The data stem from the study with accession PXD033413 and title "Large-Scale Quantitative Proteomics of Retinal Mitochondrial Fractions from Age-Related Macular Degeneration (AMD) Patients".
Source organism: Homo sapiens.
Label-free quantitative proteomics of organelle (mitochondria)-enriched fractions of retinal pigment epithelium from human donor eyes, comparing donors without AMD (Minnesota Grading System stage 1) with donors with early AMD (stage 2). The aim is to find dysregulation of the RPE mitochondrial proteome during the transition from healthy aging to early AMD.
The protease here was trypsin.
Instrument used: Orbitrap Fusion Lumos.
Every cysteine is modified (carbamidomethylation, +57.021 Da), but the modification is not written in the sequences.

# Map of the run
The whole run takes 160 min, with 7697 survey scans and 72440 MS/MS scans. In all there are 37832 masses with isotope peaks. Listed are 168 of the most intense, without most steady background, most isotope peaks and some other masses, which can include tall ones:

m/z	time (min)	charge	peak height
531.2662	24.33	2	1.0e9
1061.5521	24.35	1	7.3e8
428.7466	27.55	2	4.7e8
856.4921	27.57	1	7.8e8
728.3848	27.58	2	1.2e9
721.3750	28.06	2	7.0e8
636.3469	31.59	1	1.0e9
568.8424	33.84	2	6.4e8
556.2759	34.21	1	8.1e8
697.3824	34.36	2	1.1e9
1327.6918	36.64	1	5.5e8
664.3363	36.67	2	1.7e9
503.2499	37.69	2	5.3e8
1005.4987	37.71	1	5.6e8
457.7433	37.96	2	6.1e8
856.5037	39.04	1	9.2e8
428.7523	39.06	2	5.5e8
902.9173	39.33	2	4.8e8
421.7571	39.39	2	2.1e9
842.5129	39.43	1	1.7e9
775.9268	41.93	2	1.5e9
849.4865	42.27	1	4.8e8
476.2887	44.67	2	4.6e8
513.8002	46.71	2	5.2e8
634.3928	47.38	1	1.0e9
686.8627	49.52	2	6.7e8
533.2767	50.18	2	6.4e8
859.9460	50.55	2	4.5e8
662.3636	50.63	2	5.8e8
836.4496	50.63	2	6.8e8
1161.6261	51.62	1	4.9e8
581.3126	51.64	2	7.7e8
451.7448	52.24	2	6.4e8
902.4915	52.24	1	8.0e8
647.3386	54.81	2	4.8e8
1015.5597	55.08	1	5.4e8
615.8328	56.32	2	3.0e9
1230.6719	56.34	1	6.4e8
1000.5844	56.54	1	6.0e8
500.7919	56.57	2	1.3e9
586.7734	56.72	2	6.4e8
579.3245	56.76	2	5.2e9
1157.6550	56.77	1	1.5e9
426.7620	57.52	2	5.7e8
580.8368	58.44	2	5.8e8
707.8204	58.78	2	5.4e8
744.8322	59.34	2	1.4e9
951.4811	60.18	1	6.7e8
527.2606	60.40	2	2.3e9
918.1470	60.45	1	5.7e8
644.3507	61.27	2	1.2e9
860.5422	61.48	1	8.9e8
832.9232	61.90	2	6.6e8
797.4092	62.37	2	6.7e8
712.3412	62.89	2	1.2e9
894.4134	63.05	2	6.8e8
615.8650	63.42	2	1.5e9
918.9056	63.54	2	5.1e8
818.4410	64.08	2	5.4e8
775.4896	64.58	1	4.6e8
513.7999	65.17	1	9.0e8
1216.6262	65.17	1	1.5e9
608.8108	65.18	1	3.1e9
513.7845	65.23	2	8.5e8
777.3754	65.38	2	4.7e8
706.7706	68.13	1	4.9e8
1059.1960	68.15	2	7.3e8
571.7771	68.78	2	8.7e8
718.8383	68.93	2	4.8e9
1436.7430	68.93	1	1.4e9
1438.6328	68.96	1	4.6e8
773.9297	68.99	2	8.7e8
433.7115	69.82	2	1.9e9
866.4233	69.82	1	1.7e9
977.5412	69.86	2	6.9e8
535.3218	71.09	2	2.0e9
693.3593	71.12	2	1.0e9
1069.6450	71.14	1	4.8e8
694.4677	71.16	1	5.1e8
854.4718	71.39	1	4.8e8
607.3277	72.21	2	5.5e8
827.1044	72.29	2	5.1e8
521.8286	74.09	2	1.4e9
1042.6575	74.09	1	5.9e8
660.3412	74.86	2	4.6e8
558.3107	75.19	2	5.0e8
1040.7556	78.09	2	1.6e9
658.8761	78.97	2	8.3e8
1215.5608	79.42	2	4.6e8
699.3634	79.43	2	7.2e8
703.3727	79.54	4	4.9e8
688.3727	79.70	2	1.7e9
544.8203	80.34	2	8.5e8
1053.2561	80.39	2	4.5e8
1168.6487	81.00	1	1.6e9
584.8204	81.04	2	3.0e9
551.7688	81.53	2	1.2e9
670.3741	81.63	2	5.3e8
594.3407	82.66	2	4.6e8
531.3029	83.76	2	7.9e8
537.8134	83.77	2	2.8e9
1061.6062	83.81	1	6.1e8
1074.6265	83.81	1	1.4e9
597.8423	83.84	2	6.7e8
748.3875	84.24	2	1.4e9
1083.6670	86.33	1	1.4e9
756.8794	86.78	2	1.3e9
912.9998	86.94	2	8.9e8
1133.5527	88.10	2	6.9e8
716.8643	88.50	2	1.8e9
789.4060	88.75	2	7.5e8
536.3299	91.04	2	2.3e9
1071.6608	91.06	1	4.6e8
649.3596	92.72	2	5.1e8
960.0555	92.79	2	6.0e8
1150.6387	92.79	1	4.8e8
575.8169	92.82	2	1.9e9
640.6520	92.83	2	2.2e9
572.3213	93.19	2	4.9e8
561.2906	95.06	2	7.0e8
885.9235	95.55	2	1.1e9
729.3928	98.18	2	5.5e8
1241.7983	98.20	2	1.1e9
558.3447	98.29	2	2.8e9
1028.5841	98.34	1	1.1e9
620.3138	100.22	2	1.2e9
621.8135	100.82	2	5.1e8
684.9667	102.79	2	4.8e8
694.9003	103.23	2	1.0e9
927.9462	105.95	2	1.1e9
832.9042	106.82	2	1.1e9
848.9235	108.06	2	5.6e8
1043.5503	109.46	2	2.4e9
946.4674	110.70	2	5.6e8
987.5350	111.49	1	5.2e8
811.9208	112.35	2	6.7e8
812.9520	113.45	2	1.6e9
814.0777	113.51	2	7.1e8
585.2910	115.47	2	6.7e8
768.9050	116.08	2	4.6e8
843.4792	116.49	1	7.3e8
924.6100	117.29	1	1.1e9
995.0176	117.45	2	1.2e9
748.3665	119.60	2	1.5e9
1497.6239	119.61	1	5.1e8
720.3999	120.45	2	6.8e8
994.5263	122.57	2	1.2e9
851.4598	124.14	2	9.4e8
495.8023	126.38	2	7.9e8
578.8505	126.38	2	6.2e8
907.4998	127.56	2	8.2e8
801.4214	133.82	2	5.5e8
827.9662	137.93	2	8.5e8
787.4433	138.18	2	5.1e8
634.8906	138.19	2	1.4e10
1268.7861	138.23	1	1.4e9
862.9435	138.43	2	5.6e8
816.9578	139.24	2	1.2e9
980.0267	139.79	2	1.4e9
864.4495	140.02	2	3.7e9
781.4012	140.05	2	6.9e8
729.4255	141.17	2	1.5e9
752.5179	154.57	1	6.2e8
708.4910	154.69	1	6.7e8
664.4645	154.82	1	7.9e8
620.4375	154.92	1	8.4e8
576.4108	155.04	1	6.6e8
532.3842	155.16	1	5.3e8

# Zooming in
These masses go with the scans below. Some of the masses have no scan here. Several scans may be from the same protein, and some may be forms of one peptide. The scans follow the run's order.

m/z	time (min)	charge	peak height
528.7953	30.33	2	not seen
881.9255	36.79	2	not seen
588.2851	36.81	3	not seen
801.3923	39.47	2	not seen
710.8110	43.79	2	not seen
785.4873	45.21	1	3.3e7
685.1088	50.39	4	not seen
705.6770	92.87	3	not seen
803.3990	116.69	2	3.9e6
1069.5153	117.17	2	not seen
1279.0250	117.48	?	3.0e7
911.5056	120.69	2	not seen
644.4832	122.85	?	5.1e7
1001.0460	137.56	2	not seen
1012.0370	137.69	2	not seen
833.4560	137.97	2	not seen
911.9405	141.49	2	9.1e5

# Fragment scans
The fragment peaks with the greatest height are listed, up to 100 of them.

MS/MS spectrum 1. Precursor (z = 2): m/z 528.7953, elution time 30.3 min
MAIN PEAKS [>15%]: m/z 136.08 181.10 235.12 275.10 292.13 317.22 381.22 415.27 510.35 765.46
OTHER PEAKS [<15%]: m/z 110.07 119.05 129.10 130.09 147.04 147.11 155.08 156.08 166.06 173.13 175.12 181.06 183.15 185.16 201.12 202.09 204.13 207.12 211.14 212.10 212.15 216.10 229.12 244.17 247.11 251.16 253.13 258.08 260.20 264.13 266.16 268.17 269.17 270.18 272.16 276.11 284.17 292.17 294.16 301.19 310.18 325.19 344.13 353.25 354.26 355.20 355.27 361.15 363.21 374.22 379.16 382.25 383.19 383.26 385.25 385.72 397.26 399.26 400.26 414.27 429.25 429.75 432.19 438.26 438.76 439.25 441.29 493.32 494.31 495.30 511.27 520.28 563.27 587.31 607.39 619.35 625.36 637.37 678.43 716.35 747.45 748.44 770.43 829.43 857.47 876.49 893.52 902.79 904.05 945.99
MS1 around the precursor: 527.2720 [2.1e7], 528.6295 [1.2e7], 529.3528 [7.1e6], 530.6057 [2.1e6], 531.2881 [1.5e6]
Likeliest peptide: YQSALLPHK
Posterior probability: 0.99
Alternatives: none found
Protein: Transmembrane protein 126A (TMEM126A, Q9H061)
Interpreted peaks:
147.11,y(1)
284.17,y(2)
381.22,y(3)
494.31,y(4)
607.39,y(5)
678.43,y(6)
765.46,y(7)
893.52,y(8)
292.13,b(2)
379.16,b(3)
129.10,y(1)-H2O
130.09,y(1)-NH3
266.16,y(2)-H2O
363.21,y(3)-H2O
747.45,y(7)-H2O
748.44,y(7)-NH3
876.49,y(8)-NH3
438.26,y(8)-H2O²⁺
438.76,y(8)-NH3²⁺
275.10,b(2)-NH3
361.15,b(3)-H2O
432.19,b(4)-H2O
264.13,a(2)
520.28,precursor-NH3²⁺
183.15,int. LP-CO
207.12,int. PH-CO
211.14,int. LP
216.10,int. QS
235.12,int. PH
272.16,int. SAL
385.25,int. SALL
110.07,H immonium
136.08,Y immonium

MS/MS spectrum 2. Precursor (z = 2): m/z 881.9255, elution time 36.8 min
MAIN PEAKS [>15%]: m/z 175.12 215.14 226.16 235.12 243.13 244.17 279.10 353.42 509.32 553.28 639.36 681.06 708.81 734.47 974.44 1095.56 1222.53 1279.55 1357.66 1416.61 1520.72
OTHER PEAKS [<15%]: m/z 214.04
Likeliest peptide: EIYDFMDDPKPHKK
Posterior probability: 0.90
Alternatives: none found
Protein: Phosphatidylserine synthase 2 (PTDSS2, Q9BVG9)
Interpreted peaks:
509.32,y(4)
734.47,y(6)
1095.56,y(9)
1357.66,y(11)
1520.72,y(12)
243.13,b(2)
215.14,a(2)
226.16,int. PK
235.12,int. PH
279.10,int. YD

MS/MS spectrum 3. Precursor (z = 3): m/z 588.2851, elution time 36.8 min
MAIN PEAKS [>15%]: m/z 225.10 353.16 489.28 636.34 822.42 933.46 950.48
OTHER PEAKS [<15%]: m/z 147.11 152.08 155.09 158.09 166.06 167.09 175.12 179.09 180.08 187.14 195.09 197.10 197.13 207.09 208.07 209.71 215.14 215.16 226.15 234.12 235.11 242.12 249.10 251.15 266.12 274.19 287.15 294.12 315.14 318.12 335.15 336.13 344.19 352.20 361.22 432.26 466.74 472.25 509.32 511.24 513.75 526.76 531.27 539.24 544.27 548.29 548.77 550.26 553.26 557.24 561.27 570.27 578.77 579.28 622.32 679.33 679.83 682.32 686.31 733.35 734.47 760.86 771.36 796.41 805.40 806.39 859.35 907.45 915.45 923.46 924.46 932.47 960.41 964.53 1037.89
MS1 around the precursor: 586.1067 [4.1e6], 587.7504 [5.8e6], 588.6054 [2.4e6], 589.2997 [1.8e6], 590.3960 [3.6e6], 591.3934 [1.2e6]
Likeliest peptide: EIYDFMDDPKPHKK
Posterior probability: 0.90
Alternatives: none found
Protein: Phosphatidylserine synthase 2 (PTDSS2, Q9BVG9)
Interpreted peaks:
147.11,y(1)
509.32,y(4)
734.47,y(6)
964.53,y(8)
548.29,y(9)²⁺
679.33,y(11)²⁺
760.86,y(12)²⁺
215.14,a(2)
679.83,y(11)²⁺ isotope

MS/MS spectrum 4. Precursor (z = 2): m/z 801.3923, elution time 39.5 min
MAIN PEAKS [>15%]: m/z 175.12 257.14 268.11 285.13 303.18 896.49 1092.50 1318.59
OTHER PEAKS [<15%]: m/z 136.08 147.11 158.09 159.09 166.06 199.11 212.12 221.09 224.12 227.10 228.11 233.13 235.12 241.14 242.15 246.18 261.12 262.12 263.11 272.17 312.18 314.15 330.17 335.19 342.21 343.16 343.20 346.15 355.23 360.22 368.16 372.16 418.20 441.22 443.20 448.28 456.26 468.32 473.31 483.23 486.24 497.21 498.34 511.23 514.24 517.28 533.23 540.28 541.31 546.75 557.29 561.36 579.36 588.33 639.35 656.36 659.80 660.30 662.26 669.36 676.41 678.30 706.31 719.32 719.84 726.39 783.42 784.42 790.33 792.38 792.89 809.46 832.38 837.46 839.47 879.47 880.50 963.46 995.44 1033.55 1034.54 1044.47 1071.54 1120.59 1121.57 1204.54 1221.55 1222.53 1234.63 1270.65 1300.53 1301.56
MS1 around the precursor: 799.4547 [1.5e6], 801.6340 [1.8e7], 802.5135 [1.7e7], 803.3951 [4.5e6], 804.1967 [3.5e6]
Likeliest peptide: YGFNSHGLSVVEHR
Posterior probability: 0.99
Alternatives: none found
Protein: Dihydroorotate dehydrogenase (quinone), mitochondrial (DHODH, Q02127)
Interpreted peaks:
175.12,y(1)
312.18,y(2)
441.22,y(3)
540.28,y(4)
639.35,y(5)
726.39,y(6)
839.47,y(7)
896.49,y(8)
1033.55,y(9)
517.28,y(9)²⁺
1120.59,y(10)
1234.63,y(11)
221.09,b(2)
368.16,b(3)
706.31,b(6)
158.09,y(1)-NH3
879.47,y(8)-NH3
1044.47,b(10)-H2O
678.30,a(6)
792.38,precursor-H2O²⁺
792.89,precursor-NH3²⁺
136.08,Y immonium

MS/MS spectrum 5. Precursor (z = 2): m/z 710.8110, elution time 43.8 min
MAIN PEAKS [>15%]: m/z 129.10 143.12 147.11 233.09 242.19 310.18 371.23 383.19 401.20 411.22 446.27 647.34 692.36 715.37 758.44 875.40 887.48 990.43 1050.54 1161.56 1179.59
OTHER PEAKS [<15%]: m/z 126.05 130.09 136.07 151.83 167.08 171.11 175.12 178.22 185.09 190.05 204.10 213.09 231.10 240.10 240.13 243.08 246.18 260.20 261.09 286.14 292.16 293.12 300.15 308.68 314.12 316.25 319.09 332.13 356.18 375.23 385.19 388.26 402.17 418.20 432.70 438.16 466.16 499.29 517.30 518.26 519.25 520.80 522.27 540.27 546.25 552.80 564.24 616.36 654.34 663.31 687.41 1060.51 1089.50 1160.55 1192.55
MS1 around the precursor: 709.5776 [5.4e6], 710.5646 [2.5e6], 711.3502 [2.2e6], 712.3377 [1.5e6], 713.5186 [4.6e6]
Likeliest peptide: EMAVDCPGDLGTR
Posterior probability: 0.99
Alternatives: none found
Protein: Protein PALS1 (PALS1, Q8N3R9)
Interpreted peaks:
175.12,y(1)
446.27,y(4)
715.37,y(7)
875.40,y(8)
990.43,y(9)
1089.50,y(10)
261.09,b(2)
332.13,b(3)
243.08,b(2)-H2O
314.12,b(3)-H2O
233.09,a(2)
286.14,int. AVD
383.19,int. PGDL
Another precursor seems to contribute: LKEYEAAVEQLK, charge 2, m/z 710.89; its peaks: y(1) 147.11, b(2) 242.19, y(2) 260.20, b(3) 371.23, y(3) 388.26, y(4) 517.30, y(5) 616.36, y(6) 687.41, y(7) 758.44, y(8) 887.48, y(9) 1050.54, y(10) 1179.59

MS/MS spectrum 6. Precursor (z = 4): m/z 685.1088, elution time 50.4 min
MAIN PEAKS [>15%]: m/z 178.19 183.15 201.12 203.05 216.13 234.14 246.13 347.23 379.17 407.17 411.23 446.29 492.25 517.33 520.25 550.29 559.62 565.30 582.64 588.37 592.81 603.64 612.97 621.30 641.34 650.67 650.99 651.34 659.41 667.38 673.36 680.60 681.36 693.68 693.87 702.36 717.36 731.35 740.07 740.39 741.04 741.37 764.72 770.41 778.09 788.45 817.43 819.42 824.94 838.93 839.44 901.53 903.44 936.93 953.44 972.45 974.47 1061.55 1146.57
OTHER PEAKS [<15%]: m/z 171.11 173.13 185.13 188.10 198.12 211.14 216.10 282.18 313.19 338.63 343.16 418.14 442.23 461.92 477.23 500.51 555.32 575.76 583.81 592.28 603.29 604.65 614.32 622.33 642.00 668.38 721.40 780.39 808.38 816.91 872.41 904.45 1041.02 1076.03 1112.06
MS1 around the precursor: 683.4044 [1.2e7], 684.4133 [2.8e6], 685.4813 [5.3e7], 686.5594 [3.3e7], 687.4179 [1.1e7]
Likeliest peptide: (-17.03)-QGTHITVVSHSRPVGHCLEAAAVLSK
Posterior probability: 0.99
Alternatives: none found
Protein: Pyruvate dehydrogenase E1 component subunit beta, mitochondrial (PDHB, P11177)
Interpreted peaks:
234.14,y(2)
347.23,y(3)
446.29,y(4)
517.33,y(5)
588.37,y(6)
659.41,y(7)
788.45,y(8)
901.53,y(9)
1061.55,y(10)
673.36,y(19)³⁺
740.07,y(21)³⁺
407.17,b(4)
520.25,b(5)
621.30,b(6)
770.41,b(15)²⁺
838.93,b(16)²⁺
559.62,b(16)³⁺
612.97,b(17)³⁺
650.67,b(18)³⁺
693.68,b(19)³⁺
717.36,b(20)³⁺
741.04,b(21)³⁺
1146.57,b(22)²⁺
764.72,b(22)³⁺
216.13,y(2)-H2O
839.44,y(16)-NH3²⁺
603.29,b(6)-H2O
702.36,b(7)-H2O
379.17,a(4)
492.25,a(5)
680.60,precursor-H2O⁴⁺
171.11,int. AV
173.13,int. TV-CO
201.12,int. TV
313.19,int. AAAV
343.16,int. EAAA
741.37,b(21)³⁺ isotope

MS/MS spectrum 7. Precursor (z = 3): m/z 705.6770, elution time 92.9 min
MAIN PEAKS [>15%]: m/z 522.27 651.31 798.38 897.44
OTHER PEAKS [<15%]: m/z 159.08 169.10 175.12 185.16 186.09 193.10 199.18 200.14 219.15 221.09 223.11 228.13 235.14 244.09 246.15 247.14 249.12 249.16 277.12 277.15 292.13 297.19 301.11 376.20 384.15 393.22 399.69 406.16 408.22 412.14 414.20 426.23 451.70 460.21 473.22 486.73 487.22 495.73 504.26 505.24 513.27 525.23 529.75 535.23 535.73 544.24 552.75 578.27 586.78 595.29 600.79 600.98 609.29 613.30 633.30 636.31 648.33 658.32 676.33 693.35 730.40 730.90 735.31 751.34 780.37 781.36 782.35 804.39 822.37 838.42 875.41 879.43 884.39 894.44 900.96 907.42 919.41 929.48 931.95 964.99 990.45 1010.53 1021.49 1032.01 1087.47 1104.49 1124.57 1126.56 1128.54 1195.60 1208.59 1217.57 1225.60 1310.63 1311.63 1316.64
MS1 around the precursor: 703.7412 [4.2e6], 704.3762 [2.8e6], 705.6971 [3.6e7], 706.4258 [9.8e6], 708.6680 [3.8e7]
Likeliest peptide: unknown

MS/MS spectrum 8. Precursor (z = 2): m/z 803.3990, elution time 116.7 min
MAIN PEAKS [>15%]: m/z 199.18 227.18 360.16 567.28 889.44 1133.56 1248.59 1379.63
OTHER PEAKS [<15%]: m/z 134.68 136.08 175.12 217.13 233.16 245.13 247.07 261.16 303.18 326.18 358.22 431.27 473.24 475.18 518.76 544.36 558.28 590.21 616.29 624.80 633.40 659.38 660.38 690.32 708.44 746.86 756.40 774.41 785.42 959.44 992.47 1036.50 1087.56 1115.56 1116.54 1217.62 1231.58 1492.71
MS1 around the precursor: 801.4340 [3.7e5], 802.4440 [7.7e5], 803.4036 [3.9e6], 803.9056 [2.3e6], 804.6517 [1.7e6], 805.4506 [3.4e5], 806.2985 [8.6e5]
Likeliest peptide: ILMDPFDDDLKQR
Posterior probability: 0.99
Alternatives: none found
Protein: Long-chain-fatty-acid--CoA ligase 5 (ACSL5, Q9ULC5)
Interpreted peaks:
175.12,y(1)
303.18,y(2)
431.27,y(3)
544.36,y(4)
659.38,y(5)
774.41,y(6)
889.44,y(7)
1036.50,y(8)
518.76,y(8)²⁺
1133.56,y(9)
567.28,y(9)²⁺
1248.59,y(10)
624.80,y(10)²⁺
1379.63,y(11)
690.32,y(11)²⁺
1492.71,y(12)
746.86,y(12)²⁺
227.18,b(2)
358.22,b(3)
473.24,b(4)
756.40,y(6)-H2O
1115.56,y(9)-H2O
1116.54,y(9)-NH3
558.28,y(9)-H2O²⁺
199.18,a(2)
217.13,int. PF-CO
245.13,int. PF
247.07,int. MD
360.16,int. LMD
475.18,int. DPFD
590.21,int. PFDDD

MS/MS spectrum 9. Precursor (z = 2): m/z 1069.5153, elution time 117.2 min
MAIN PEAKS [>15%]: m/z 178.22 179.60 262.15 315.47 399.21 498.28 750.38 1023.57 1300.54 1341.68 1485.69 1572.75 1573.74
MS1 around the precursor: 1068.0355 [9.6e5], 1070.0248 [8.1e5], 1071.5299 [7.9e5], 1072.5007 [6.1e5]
Likeliest peptide: LFSAFSGSSDWDNLIVHSR
Posterior probability: 0.90
Alternatives: none found
Protein: Afadin- and alpha-actinin-binding protein (SSX2IP, Q9Y2D8)
Interpreted peaks:
262.15,y(2)
399.21,y(3)
498.28,y(4)
1485.69,y(13)
1572.75,y(14)
1300.54,b(12)
1573.74,y(14) isotope

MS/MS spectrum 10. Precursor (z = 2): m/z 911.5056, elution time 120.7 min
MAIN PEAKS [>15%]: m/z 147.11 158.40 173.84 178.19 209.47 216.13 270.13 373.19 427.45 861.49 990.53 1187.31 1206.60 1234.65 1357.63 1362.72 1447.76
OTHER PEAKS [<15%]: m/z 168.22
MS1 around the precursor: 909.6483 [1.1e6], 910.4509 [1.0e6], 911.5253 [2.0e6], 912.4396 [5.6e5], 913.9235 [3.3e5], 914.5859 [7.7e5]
Likeliest peptide: RLSEVIYEPFQLLSK
Posterior probability: 0.90
Alternatives: none found
Protein: Testis-expressed protein 2 (TEX2, Q8IWB9)
Interpreted peaks:
147.11,y(1)
861.49,b(7)
990.53,b(8)
1234.65,b(10)
1362.72,b(11)
216.13,y(2)-H2O
1447.76,y(12)-H2O
373.19,int. PFQ

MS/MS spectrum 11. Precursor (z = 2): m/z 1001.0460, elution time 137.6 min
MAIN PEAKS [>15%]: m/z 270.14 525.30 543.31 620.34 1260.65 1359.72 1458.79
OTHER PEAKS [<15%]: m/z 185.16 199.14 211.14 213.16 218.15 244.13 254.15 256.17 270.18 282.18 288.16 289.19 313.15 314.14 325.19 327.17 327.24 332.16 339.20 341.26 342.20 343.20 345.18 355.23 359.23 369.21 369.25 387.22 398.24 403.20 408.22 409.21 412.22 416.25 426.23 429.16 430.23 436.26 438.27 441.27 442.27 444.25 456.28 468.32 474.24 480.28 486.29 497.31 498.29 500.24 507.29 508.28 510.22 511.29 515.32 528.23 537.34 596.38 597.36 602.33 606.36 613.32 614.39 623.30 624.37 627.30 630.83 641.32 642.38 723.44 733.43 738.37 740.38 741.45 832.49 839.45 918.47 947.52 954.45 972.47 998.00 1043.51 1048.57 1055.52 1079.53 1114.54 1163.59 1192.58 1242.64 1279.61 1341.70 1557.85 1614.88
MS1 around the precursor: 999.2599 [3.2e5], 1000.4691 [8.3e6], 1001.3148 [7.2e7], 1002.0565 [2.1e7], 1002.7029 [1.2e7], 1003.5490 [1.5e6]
Likeliest peptide: SSLVGVVVPDTDVLPSFAAK
Posterior probability: 0.99
Alternatives: none found
Protein: Long-chain-fatty-acid--CoA ligase 5 (ACSL5, Q9ULC5)
Interpreted peaks:
218.15,y(2)
289.19,y(3)
436.26,y(4)
620.34,y(6)
733.43,y(7)
832.49,y(8)
947.52,y(9)
1048.57,y(10)
1163.59,y(11)
1260.65,y(12)
630.83,y(12)²⁺
1359.72,y(13)
1458.79,y(14)
1557.85,y(15)
1614.88,y(16)
288.16,b(3)
387.22,b(4)
444.25,b(5)
543.31,b(6)
642.38,b(7)
741.45,b(8)
602.33,y(6)-H2O
1242.64,y(12)-H2O
1341.70,y(13)-H2O
270.14,b(3)-H2O
369.21,b(4)-H2O
426.23,b(5)-H2O
525.30,b(6)-H2O
624.37,b(7)-H2O
723.44,b(8)-H2O
359.23,a(4)
416.25,a(5)
515.32,a(6)
614.39,a(7)
185.16,int. LV-CO
199.14,int. VV
211.14,int. LP
213.16,int. LV
256.17,int. VGV
270.18,int. LVG
332.16,int. PSF
355.23,int. VGVV
369.25,int. LVGV
403.20,int. PSFA
429.16,int. PDTD
474.24,int. PSFAA
528.23,int. PDTDV
641.32,int. PDTDVL

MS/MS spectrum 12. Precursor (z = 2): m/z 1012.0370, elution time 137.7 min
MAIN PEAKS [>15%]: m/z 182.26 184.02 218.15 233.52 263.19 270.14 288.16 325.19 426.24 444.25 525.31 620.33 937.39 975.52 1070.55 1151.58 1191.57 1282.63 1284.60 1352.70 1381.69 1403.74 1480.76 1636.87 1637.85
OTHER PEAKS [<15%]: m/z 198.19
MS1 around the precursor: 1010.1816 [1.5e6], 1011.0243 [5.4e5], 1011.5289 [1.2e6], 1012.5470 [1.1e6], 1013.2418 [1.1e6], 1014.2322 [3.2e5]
Compared with scan 11, the neutral mass is about 21.98 Da heavier. Shared peaks include scan 11's b(3), b(5), y(2) and y(6). Moved by the same mass: that scan's y(10) to 1070.55, y(12) to 1282.63, y(13) to 1381.69, y(14) to 1480.76, y(16) to 1636.87.
Likeliest peptide: SSLVGVVVPDTDVLPSFAAK with a sodium ion in place of a proton (+21.982 Da); the site is not settled
Posterior probability: 0.90
Alternatives: none found
Protein: Long-chain-fatty-acid--CoA ligase 5 (ACSL5, Q9ULC5)
Interpreted peaks:
218.15,y(2)
620.33,y(6)
1070.55,y(10)
1282.63,y(12)
1381.69,y(13)
1480.76,y(14)
1636.87,y(16)
288.16,b(3)
444.25,b(5)
1403.74,b(14)
270.14,b(3)-H2O
426.24,b(5)-H2O
525.31,b(6)-H2O

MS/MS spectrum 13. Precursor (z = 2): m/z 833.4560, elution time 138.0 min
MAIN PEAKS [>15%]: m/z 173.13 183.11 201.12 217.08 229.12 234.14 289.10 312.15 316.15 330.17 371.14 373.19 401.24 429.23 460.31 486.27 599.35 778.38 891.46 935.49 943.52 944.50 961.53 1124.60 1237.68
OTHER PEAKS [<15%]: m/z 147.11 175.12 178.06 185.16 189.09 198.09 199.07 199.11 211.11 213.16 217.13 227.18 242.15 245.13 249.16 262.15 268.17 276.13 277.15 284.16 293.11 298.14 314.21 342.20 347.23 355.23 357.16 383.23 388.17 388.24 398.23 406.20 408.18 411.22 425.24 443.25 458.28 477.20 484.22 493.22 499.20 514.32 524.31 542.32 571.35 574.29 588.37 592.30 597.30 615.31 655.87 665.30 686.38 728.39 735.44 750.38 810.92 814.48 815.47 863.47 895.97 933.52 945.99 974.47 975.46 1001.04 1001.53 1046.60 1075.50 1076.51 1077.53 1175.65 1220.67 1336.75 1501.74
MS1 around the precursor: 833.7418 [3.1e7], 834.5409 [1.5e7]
Likeliest peptide: LSEVIYEPFQLLSK
Posterior probability: 0.99
Alternatives: none found
Protein: Testis-expressed protein 2 (TEX2, Q8IWB9)
Interpreted peaks:
147.11,y(1)
234.14,y(2)
347.23,y(3)
460.31,y(4)
588.37,y(5)
735.44,y(6)
961.53,y(8)
1124.60,y(9)
1237.68,y(10)
1336.75,y(11)
201.12,b(2)
330.17,b(3)
429.23,b(4)
542.32,b(5)
814.48,y(7)-H2O
815.47,y(7)-NH3
943.52,y(8)-H2O
183.11,b(2)-H2O
312.15,b(3)-H2O
411.22,b(4)-H2O
524.31,b(5)-H2O
173.13,a(2)
401.24,a(4)
514.32,a(5)
185.16,int. VI-CO
189.09,int. SE-CO
199.07,int. SE-H2O
211.11,int. EV-H2O
213.16,int. VI
217.08,int. SE
217.13,int. PF-CO
227.18,int. LL
229.12,int. EV
242.15,int. QL
245.13,int. PF
249.16,int. IY-CO
276.13,int. FQ
277.15,int. IY
293.11,int. YE
298.14,int. SEV-H2O
314.21,int. LLS
316.15,int. SEV
342.20,int. EVI
355.23,int. QLL
373.19,int. PFQ
406.20,int. IYE
486.27,int. PFQL
599.35,int. PFQLL

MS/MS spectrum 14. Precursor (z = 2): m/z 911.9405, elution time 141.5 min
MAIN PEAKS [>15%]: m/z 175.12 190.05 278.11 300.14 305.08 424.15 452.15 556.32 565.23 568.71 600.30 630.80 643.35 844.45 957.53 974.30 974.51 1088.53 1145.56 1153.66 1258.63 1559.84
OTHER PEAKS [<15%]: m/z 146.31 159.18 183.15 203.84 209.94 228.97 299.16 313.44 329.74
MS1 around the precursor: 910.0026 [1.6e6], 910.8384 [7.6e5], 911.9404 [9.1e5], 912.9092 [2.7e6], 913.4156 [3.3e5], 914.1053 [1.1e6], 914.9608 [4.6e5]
Likeliest peptide: (+42.01)-M(+15.99)DFLLGNPFSSPVGQR
Posterior probability: 0.99
Alternatives: none found
Protein: Target of Myb1 membrane trafficking protein (TOM1, O60784)
Interpreted peaks:
175.12,y(1)
556.32,y(5)
643.35,y(6)
974.51,y(9)
1088.53,y(10)
1145.56,y(11)
1258.63,y(12)
190.05,b(1)
305.08,b(2)
452.15,b(3)
565.23,b(4)
424.15,a(3)

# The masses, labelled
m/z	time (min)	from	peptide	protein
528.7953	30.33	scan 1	YQSALLPHK	TMEM126A
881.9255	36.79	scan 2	EIYDFMDDPKPHKK	PTDSS2
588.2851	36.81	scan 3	EIYDFMDDPKPHKK	PTDSS2
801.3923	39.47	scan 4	YGFNSHGLSVVEHR	DHODH
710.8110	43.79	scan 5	EMAVDCPGDLGTR	PALS1
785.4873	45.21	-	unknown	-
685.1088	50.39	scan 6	(-17.03)-QGTHITVVSHSRPVGHCLEAAAVLSK	PDHB
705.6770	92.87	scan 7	unknown	-
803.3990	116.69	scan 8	ILMDPFDDDLKQR	ACSL5
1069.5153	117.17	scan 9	LFSAFSGSSDWDNLIVHSR	SSX2IP
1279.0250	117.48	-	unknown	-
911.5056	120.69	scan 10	RLSEVIYEPFQLLSK	TEX2
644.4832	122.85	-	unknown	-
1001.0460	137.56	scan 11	SSLVGVVVPDTDVLPSFAAK	ACSL5
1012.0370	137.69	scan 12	SSLVGVVVPDTDVLPSFAAK plus a sodium ion in place of a proton (+21.982 Da), site not determined	ACSL5
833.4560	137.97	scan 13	LSEVIYEPFQLLSK	TEX2
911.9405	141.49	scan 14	(+42.01)-M(+15.99)DFLLGNPFSSPVGQR	TOM1

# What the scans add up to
- Scans 8, 11 and 12: 2 peptides of Long-chain-fatty-acid--CoA ligase 5 (ACSL5, Q9ULC5). These scans cover residues 210-222 and 580-599 of its 683 residues.
- Scans 10 and 13: 2 peptides of Testis-expressed protein 2 (TEX2, Q8IWB9). These scans cover residues 293-307 of its 1127 residues.